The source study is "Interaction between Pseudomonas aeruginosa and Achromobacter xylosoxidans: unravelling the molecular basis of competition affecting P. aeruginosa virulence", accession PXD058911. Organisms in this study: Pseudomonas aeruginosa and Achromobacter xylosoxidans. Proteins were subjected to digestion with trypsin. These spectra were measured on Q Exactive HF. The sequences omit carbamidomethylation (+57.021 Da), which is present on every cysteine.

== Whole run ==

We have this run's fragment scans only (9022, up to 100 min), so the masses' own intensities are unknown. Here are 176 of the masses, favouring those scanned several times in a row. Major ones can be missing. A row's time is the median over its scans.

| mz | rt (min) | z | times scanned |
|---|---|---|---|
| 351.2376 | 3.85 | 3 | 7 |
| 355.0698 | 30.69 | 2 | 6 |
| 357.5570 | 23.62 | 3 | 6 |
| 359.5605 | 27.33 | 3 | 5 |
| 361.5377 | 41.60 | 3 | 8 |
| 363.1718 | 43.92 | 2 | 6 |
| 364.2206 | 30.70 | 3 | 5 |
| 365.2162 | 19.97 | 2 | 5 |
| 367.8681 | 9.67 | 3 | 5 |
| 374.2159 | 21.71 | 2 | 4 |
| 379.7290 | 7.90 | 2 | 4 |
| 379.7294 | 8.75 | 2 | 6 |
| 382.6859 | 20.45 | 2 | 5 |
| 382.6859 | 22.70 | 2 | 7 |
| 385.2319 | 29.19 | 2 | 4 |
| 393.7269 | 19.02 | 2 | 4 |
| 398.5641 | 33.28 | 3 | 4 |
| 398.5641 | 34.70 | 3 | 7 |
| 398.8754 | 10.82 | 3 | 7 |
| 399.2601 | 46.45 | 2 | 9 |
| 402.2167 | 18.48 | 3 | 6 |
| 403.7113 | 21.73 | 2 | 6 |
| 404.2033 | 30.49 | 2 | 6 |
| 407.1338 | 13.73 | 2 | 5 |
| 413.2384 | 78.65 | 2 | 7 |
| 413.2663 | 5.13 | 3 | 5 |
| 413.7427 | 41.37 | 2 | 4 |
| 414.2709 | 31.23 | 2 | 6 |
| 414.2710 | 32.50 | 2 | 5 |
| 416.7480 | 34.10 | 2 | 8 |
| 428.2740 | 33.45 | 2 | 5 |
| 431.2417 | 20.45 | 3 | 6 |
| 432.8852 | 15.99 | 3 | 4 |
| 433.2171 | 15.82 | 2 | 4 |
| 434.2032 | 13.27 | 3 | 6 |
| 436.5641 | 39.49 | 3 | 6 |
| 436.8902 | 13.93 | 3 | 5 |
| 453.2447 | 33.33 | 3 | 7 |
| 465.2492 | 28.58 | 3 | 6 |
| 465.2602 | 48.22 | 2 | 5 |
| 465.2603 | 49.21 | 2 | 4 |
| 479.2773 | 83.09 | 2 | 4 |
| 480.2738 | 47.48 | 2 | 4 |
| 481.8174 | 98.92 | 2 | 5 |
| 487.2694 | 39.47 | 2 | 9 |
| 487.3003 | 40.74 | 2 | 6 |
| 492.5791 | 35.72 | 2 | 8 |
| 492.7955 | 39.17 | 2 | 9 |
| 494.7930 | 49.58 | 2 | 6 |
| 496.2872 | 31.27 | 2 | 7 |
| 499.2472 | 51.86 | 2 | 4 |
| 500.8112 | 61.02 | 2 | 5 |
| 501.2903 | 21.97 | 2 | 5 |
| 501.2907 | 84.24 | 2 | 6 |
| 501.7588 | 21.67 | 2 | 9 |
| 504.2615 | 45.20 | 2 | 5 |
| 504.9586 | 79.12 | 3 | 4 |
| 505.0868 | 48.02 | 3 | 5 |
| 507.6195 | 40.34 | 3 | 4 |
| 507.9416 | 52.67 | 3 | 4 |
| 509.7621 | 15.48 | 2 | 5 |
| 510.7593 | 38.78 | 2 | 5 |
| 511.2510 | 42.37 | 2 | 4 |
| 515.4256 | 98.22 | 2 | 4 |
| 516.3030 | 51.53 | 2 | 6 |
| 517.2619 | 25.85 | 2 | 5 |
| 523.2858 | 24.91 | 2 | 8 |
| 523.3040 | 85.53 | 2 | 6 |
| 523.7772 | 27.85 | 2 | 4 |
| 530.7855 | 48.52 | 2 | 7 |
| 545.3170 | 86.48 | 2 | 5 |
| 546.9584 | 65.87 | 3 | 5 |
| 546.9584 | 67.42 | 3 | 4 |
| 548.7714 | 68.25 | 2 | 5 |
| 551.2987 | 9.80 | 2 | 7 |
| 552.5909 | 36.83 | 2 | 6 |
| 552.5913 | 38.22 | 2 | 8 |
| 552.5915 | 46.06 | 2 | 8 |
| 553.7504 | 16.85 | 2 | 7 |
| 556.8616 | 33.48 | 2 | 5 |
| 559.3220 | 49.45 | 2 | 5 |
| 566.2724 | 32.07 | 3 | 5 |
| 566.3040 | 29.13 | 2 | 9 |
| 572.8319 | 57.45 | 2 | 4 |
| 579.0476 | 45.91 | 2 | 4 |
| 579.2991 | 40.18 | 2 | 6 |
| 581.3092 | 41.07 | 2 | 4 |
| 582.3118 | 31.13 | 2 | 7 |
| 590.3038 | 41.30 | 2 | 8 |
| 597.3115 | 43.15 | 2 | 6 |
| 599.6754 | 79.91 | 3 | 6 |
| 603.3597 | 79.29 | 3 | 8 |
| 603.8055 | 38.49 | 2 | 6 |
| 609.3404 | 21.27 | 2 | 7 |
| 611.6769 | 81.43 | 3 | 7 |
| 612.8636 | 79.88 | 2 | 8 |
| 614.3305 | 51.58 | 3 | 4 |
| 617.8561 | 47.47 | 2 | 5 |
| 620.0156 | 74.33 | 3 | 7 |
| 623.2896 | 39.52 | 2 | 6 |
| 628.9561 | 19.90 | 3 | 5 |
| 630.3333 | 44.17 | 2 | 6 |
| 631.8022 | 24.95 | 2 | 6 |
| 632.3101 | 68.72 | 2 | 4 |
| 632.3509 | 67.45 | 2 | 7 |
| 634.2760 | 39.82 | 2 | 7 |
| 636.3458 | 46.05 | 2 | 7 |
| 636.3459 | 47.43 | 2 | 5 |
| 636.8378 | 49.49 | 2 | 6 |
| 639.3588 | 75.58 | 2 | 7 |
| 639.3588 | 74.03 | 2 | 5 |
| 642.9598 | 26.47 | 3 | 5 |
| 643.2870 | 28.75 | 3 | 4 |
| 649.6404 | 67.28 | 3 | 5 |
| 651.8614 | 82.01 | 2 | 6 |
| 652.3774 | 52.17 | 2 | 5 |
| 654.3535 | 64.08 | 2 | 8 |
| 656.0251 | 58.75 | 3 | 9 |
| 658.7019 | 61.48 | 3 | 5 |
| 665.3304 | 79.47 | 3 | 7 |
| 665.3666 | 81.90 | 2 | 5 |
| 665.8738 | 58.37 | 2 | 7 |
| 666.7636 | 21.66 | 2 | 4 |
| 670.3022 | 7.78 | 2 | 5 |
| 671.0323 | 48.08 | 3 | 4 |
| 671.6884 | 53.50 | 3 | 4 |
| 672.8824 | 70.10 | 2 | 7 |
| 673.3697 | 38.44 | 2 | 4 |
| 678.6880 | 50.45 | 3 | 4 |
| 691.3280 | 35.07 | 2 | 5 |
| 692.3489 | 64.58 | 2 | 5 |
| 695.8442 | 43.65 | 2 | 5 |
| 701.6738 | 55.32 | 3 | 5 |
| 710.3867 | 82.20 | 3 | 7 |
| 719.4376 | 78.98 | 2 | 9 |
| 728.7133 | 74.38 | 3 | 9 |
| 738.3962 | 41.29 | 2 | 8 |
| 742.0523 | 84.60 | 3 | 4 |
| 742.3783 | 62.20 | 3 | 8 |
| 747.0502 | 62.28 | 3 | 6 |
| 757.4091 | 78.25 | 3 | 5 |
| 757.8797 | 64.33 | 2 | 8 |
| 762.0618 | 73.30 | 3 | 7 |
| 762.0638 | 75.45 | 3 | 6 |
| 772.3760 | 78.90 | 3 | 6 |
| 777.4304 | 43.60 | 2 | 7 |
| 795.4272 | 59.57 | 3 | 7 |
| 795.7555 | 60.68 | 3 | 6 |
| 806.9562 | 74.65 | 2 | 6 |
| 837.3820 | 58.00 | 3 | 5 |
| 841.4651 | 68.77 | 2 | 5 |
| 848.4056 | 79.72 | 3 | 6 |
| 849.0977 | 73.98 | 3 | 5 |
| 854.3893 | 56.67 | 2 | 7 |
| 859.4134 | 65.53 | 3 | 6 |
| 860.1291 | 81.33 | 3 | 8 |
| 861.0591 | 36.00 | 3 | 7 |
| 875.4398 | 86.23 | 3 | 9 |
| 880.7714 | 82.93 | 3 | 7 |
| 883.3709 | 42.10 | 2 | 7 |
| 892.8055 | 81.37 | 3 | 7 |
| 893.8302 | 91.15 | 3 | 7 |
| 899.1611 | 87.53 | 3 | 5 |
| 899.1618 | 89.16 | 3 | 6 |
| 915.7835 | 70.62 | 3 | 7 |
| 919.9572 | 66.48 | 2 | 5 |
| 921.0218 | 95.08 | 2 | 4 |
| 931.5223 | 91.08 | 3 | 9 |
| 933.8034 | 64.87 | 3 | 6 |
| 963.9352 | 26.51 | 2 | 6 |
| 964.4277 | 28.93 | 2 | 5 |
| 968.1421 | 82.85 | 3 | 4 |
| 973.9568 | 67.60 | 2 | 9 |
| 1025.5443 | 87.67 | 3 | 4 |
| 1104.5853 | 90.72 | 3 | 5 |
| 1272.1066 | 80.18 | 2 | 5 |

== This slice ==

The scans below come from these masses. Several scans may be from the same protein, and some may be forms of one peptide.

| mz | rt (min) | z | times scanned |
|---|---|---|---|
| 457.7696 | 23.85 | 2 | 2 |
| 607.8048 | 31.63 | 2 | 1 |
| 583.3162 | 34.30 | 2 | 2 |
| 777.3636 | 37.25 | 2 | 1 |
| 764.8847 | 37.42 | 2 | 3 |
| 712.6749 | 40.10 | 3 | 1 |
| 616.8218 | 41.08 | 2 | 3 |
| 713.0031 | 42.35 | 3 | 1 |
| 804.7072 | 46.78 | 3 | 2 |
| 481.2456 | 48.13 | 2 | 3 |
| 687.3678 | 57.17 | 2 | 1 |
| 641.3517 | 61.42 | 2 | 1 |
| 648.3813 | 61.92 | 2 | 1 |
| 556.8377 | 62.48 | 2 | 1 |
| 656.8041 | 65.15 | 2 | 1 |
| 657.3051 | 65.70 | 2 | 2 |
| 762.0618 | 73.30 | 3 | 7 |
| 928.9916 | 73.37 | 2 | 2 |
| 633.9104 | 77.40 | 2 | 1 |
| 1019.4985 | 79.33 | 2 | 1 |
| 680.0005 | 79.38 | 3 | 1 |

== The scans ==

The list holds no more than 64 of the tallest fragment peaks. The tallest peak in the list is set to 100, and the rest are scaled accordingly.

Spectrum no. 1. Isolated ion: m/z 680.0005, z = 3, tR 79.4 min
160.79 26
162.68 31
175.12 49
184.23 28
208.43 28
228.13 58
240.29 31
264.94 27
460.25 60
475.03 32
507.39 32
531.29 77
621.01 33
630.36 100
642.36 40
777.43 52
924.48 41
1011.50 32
Annotated peaks: 175.12 [y1+ +R] | 460.25 [y4+ +VAD] | 531.29 [y5+ +A] | 630.36 [y6+ +V] | 777.43 [y7+ +F] | 924.48 [y8+ +F] | 228.13 [b2+ +LN]
Putative peptide: LNVVDADDGQSFFVAVADR
Match probability: 0.90
Other candidates: none

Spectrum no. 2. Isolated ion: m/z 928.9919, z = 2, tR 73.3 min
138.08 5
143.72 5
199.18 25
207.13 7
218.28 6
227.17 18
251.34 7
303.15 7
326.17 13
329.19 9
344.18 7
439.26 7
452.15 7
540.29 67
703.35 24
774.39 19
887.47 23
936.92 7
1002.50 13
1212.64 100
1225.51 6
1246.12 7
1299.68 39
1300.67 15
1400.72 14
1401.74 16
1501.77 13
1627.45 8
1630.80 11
Annotated peaks: 329.19 [y3+ +PGR] | 540.29 [y5+ +PN] | 703.35 [y6+ +Y] | 774.39 [y7+ +A] | 887.47 [y8+ +L] | 1002.50 [y9+ +D] | 1212.64 [y11+ +PL] | 1299.68 [y12+ +S] | 1400.72 [y13+ +T] | 1501.77 [y14+ +T] | 1630.80 [y15+ +E] | 227.17 [b2+ +IL] | 439.26 [b4-H2O+] | 199.18 [a2+] | 326.17 [int PLD] | 344.18 [int LET]
Putative peptide: ILETTSPLDLAYPNPGR
Match probability: 0.99
Other candidates: none

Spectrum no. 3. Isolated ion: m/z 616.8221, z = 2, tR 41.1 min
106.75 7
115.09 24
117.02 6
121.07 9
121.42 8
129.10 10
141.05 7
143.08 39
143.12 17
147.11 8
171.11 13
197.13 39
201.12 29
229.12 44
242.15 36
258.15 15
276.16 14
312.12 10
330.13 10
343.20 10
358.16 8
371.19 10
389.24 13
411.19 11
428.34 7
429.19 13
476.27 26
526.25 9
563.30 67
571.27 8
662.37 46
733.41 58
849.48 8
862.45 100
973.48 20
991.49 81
Annotated peaks: 147.11 [y1+ +K] | 276.16 [y2+ +E] | 389.24 [y3+ +I] | 476.27 [y4+ +S] | 563.30 [y5+ +S] | 662.37 [y6+ +V] | 733.41 [y7+ +A] | 862.45 [y8+ +E] | 991.49 [y9+ +E] | 143.08 [b2+ +AA] | 242.15 [b3+ +V] | 371.19 [b4+ +E] | 571.27 [b6+ +EA] | 129.10 [y1-H2O+] | 258.15 [y2-H2O+] | 973.48 [y9-H2O+] | 115.09 [a2+] | 343.20 [a4+] | 143.12 [int AV-CO] | 171.11 [int AV] | 201.12 [int SI] | 229.12 [int VE] | 312.12 [int EEA-H2O] | 330.13 [int EEA] | 358.16 [int VEE]
Putative peptide: AAVEEAVSSIEK
Match probability: 0.99
Other candidates: none

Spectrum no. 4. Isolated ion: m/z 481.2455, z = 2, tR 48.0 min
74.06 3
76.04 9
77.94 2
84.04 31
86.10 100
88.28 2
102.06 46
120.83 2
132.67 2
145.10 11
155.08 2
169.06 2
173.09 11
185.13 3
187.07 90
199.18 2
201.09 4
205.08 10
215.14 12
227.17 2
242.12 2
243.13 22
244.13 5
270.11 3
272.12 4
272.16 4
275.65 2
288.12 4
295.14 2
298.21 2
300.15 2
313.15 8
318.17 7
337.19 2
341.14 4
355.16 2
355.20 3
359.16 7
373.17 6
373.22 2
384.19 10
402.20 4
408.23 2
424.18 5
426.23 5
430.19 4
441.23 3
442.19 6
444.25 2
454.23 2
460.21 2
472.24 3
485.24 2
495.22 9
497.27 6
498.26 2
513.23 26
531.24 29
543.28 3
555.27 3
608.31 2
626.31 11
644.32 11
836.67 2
Annotated peaks: no ion series assigned
Putative peptide: not identified

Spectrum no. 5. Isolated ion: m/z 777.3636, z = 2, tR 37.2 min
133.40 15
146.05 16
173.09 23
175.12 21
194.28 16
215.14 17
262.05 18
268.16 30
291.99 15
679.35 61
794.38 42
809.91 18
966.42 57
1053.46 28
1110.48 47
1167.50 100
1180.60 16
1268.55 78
Annotated peaks: 175.12 [y1+ +R] | 679.35 [y7+] | 794.38 [y8+ +D] | 966.42 [y10+ +GD] | 1053.46 [y11+ +S] | 1110.48 [y12+ +G] | 1167.50 [y13+ +G] | 1268.55 [y14+ +T] | 173.09 [b2+ +AT] | 268.16 [b3-H2O+] | 215.14 [int TL]
Putative peptide: ATLTGGSGDDGGGSFVR
Match probability: 0.99
Other candidates: none

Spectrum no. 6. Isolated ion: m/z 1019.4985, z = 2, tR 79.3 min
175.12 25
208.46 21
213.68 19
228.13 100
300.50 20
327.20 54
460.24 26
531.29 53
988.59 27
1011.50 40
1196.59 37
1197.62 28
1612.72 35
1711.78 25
Same neutral mass as scan 1, at another charge and at about the same time. The peaks in common include that scan's b2+, y1+, y4+ and y5+.
Annotated peaks: 175.12 [y1+ +R] | 460.24 [y4+ +VAD] | 531.29 [y5+ +A] | 1196.59 [y11+] | 1612.72 [y15+] | 1711.78 [y16+ +V] | 228.13 [b2+ +LN] | 327.20 [b3+ +V]
Putative peptide: LNVVDADDGQSFFVAVADR
Match probability: 0.90
Other candidates: none

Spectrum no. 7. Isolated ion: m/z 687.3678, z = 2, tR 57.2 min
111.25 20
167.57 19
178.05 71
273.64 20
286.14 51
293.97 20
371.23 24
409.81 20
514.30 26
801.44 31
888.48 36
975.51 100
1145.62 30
Annotated peaks: 514.30 [y4+] | 801.44 [y7+ +SSL] | 888.48 [y8+ +S] | 975.51 [y9+ +S] | 1145.62 [y11+ +GL] | 286.14 [b3+ +IDG]
Putative peptide: IDGLSSSSLPLER
Match probability: 0.99
Other candidates: none

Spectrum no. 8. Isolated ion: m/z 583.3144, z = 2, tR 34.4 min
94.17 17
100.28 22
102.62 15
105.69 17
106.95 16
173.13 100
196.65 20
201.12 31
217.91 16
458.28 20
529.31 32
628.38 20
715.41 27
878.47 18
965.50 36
Annotated peaks: 458.28 [y4+] | 529.31 [y5+ +A] | 628.38 [y6+ +V] | 715.41 [y7+ +S] | 878.47 [y8+ +Y] | 965.50 [y9+ +S] | 201.12 [b2+ +TV] | 173.13 [a2+]
Putative peptide: TVSYSVAPSVR
Match probability: 0.99
Other candidates: none

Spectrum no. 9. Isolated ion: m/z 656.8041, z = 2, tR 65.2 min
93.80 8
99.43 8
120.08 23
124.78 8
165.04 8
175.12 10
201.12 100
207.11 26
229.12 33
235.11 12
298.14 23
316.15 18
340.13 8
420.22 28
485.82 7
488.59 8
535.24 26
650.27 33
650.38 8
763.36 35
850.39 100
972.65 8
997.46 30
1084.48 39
Annotated peaks: 175.12 [y1+ +R] | 420.22 [y4+ +STG] | 535.24 [y5+ +D] | 650.27 [y6+ +D] | 763.36 [y7+ +L] | 850.39 [y8+ +S] | 997.46 [y9+ +F] | 1084.48 [y10+ +S] | 229.12 [b2+ +DL] | 316.15 [b3+ +S] | 298.14 [b3-H2O+] | 201.12 [a2+] | 207.11 [int SF-CO] | 235.11 [int SF] | 120.08 [F immonium]
Putative peptide: DLSFSLDDSTGR
Match probability: 0.99
Other candidates: none

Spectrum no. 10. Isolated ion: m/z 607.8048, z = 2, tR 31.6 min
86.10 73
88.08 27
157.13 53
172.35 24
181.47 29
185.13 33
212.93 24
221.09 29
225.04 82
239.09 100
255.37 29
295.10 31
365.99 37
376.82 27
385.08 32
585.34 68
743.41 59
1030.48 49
Annotated peaks: 585.34 [y5+] | 743.41 [y7+ +GT] | 1030.48 [y10+ +DGD] | 185.13 [b2+ +LA] | 157.13 [a2+] | 86.10 [L/I immonium]
Putative peptide: LADGDGTPLEAR
Match probability: 0.90
Other candidates: none

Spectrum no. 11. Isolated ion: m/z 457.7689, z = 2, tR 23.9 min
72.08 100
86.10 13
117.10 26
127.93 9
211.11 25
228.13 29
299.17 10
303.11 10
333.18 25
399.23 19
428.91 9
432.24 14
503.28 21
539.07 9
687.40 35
Annotated peaks: 333.18 [y3+ +GEK] | 432.24 [y4+ +V] | 503.28 [y5+ +A] | 687.40 [y7+ +AL] | 228.13 [b2+ +VQ] | 299.17 [b3+ +A] | 399.23 [y8-H2O++] | 211.11 [b2-NH3+] | 72.08 [V immonium] | 86.10 [L/I immonium]
Putative peptide: VQALAVGEK
Match probability: 0.99
Other candidates: none

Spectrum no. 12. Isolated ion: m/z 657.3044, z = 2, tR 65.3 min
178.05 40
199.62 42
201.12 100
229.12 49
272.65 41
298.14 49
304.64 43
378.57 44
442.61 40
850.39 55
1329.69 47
Annotated peaks: 850.39 [y8+] | 229.12 [b2+ +DL] | 298.14 [b3-H2O+] | 201.12 [a2+]
Putative peptide: DLSFSLDDSTGR with an M+1 precursor
Match probability: 0.60
Other candidates: other (confidence 0.40)

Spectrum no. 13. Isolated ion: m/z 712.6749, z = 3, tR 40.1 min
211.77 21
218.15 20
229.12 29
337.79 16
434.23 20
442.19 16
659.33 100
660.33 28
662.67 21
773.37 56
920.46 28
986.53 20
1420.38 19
Annotated peaks: 218.15 [y2+ +AK] | 434.23 [y4+ +TD] | 659.33 [y6+ +PQ] | 773.37 [y7+ +N] | 920.46 [y8+ +F] | 229.12 [b2+ +LD]
Putative peptide: LDVTDKDAGEATFNPQTDAK
Match probability: 0.90
Other candidates: none

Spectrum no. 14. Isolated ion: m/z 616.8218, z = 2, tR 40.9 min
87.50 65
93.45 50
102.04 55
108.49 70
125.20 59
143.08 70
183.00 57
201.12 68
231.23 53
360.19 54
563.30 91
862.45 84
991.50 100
Same precursor as scan 3 and at about the same time. Recurring here: scan 3's b2+, y5+, y8+ and y9+.
Annotated peaks: 563.30 [y5+] | 862.45 [y8+ +EAV] | 991.50 [y9+ +E] | 143.08 [b2+ +AA]
Putative peptide: AAVEEAVSSIEK
Match probability: 0.90
Other candidates: none

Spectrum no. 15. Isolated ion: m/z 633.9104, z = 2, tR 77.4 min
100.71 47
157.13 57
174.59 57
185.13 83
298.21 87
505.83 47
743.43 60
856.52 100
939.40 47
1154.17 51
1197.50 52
Annotated peaks: 743.43 [y7+] | 856.52 [y8+ +L] | 185.13 [b2+ +AL] | 298.21 [b3+ +L] | 157.13 [a2+]
Putative peptide: ALLLLQANGLIK
Match probability: 0.90
Other candidates: none

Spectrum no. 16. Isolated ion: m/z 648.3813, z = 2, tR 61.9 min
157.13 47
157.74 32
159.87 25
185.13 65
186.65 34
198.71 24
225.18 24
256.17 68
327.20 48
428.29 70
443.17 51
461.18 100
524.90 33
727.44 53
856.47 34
Annotated peaks: 428.29 [y4+] | 727.44 [y7+ +AVE] | 856.47 [y8+ +E] | 185.13 [b2+ +AI] | 256.17 [b3+ +A] | 327.20 [b4+ +A] | 157.13 [a2+]
Putative peptide: AIAAIEAVEPLAK
Match probability: 0.99
Other candidates: none

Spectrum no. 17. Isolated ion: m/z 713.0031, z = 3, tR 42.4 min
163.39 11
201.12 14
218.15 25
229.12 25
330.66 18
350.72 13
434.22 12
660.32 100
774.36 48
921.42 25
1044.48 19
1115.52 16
Relative to scan 13, this peptide measures about 0.98 Da heavier. Recurring here: that scan's b2+, y2+ and y4+. Shifted by that mass: that scan's y6+ to 660.32, y7+ to 774.36.
Annotated peaks: 218.15 [y2+ +AK] | 434.22 [y4+ +TD] | 660.32 [y6+ +PQ[+0.9840]] | 330.66 [y6++] | 774.36 [y7+ +N] | 921.42 [y8+ +F] | 229.12 [b2+ +LD] | 1044.48 [b10+] | 1115.52 [b11+ +A] | 201.12 [a2+]
Putative peptide: LDVTDKDAGEATFNPQ[+0.9840]TDAK
Match probability: 0.85
Other candidates: other (confidence 0.15)

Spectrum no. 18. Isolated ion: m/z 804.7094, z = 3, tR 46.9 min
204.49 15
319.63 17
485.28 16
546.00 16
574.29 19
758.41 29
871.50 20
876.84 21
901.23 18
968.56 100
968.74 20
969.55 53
Annotated peaks: 574.29 [y5+] | 758.41 [y7+ +AI] | 871.50 [y8+ +L] | 968.56 [y9+ +P]
Putative peptide: ASSGAGGDGGAAGDNNNAPLAINDVAR
Match probability: 0.60
Other candidates: other (confidence 0.40)

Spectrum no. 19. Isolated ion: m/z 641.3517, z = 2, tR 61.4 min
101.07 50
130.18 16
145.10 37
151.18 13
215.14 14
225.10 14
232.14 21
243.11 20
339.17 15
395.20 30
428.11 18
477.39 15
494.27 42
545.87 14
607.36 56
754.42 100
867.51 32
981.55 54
Annotated peaks: 232.14 [y2+ +GR] | 395.20 [y3+ +Y] | 494.27 [y4+ +V] | 607.36 [y5+ +I] | 754.42 [y6+ +F] | 867.51 [y7+ +L] | 981.55 [y8+ +N] | 145.10 [a2+] | 243.11 [int QN] | 101.07 [Q immonium]
Putative peptide: TAQNLFIVYGR
Match probability: 0.99
Other candidates: none

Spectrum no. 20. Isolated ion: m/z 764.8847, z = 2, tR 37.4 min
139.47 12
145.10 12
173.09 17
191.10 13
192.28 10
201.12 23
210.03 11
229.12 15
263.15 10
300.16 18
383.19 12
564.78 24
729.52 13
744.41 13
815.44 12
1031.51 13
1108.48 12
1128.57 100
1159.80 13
Annotated peaks: no ion series assigned
Putative peptide: no reliable match

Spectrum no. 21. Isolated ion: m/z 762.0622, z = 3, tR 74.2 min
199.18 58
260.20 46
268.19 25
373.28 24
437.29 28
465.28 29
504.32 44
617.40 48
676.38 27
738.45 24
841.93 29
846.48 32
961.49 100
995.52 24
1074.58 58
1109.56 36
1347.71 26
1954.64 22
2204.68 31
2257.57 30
Annotated peaks: no ion series assigned
Putative peptide: unassigned
Some peaks fit a peptide that may have been co-isolated: IITHPNFNGNTLDNDIMLIK/3 at m/z 761.73, with 260.20 [y2+] | 373.28 [y3+] | 465.28 [b4+] | 504.32 [y4+] | 617.40 [y5+] | 676.38 [b6+] | 846.48 [y7+] | 1074.58 [y9+]

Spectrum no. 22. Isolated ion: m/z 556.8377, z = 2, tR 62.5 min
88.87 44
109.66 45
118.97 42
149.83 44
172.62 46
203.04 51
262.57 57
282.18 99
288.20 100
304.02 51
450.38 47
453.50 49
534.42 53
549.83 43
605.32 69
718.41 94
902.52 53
Annotated peaks: 288.20 [y2+ +LR] | 605.32 [y5+ +TTD] | 718.41 [y6+ +I] | 902.52 [y8+ +AI] | 282.18 [b3+ +LPA]
Putative peptide: LPAIITTDLR
Match probability: 0.99
Other candidates: none

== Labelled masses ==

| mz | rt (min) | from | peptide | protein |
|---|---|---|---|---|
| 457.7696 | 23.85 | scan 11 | VQALAVGEK | Retention module-containing protein (A0A9X3L4W4) |
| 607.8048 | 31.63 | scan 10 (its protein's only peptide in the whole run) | LADGDGTPLEAR | exsE (rests on one peptide) |
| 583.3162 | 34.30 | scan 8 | TVSYSVAPSVR | Uncharacterized protein (Q9I146) |
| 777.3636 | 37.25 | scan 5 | ATLTGGSGDDGGGSFVR | Retention module-containing protein (A0A9X3L4W4) |
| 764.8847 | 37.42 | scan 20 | not assigned | - |
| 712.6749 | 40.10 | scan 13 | LDVTDKDAGEATFNPQTDAK | Retention module-containing protein (A0A9X3L4W4) |
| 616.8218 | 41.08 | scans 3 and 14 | AAVEEAVSSIEK | flaG |
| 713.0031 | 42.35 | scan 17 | LDVTDKDAGEATFNPQ[+0.9840]TDAK | Retention module-containing protein (A0A9X3L4W4) |
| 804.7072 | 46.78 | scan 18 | ASSGAGGDGGAAGDNNNAPLAINDVAR (uncertain) | Retention module-containing protein (A0A9X3L4W4), if the peptide is right |
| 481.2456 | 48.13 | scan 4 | not assigned | - |
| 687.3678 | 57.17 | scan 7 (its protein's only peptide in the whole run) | IDGLSSSSLPLER | Uncharacterized protein (Q9HXV6) (rests on one peptide) |
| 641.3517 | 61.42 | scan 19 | TAQNLFIVYGR | Uncharacterized protein (Q9I146) |
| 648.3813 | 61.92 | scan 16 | AIAAIEAVEPLAK | purB |
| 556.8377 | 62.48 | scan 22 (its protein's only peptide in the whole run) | LPAIITTDLR | Electron transfer flavoprotein subunit beta (A0A0X8NYB8) (rests on one peptide) |
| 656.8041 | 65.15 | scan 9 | DLSFSLDDSTGR | flaG |
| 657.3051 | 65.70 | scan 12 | DLSFSLDDSTGR with an M+1 precursor (uncertain) | flaG, if the peptide is right |
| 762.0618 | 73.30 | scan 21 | not assigned | - |
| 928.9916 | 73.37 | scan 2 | ILETTSPLDLAYPNPGR | Retention module-containing protein (A0A9X3L4W4) |
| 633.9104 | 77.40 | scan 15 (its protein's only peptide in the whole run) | ALLLLQANGLIK | Lipoprotein (A0A424WE16) (rests on one peptide) |
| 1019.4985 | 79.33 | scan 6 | LNVVDADDGQSFFVAVADR | Retention module-containing protein (A0A9X3L4W4) |
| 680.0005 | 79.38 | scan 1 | LNVVDADDGQSFFVAVADR | Retention module-containing protein (A0A9X3L4W4) |

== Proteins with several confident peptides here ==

- Scans 1, 2, 5, 6, 11, 13 and 17: 5 peptides of Retention module-containing protein (O9570_31000, A0A9X3L4W4, Alcaligenes xylosoxydans). These scans cover residues 114-130, 134-150, 314-332, 358-366 and 635-654 of its 655 residues. Scan 18 may belong here too.
- Scans 3, 9 and 14: 2 peptides of FlaG (flaG, O33420, Pseudomonas aeruginosa). These scans cover residues 57-68 and 76-87 of its 128 residues. Scan 12 may belong here too.
- Scans 8 and 19: 2 peptides of Uncharacterized protein (PA2436, Q9I146, Pseudomonas aeruginosa). These scans cover residues 78-88 and 91-101 of its 144 residues.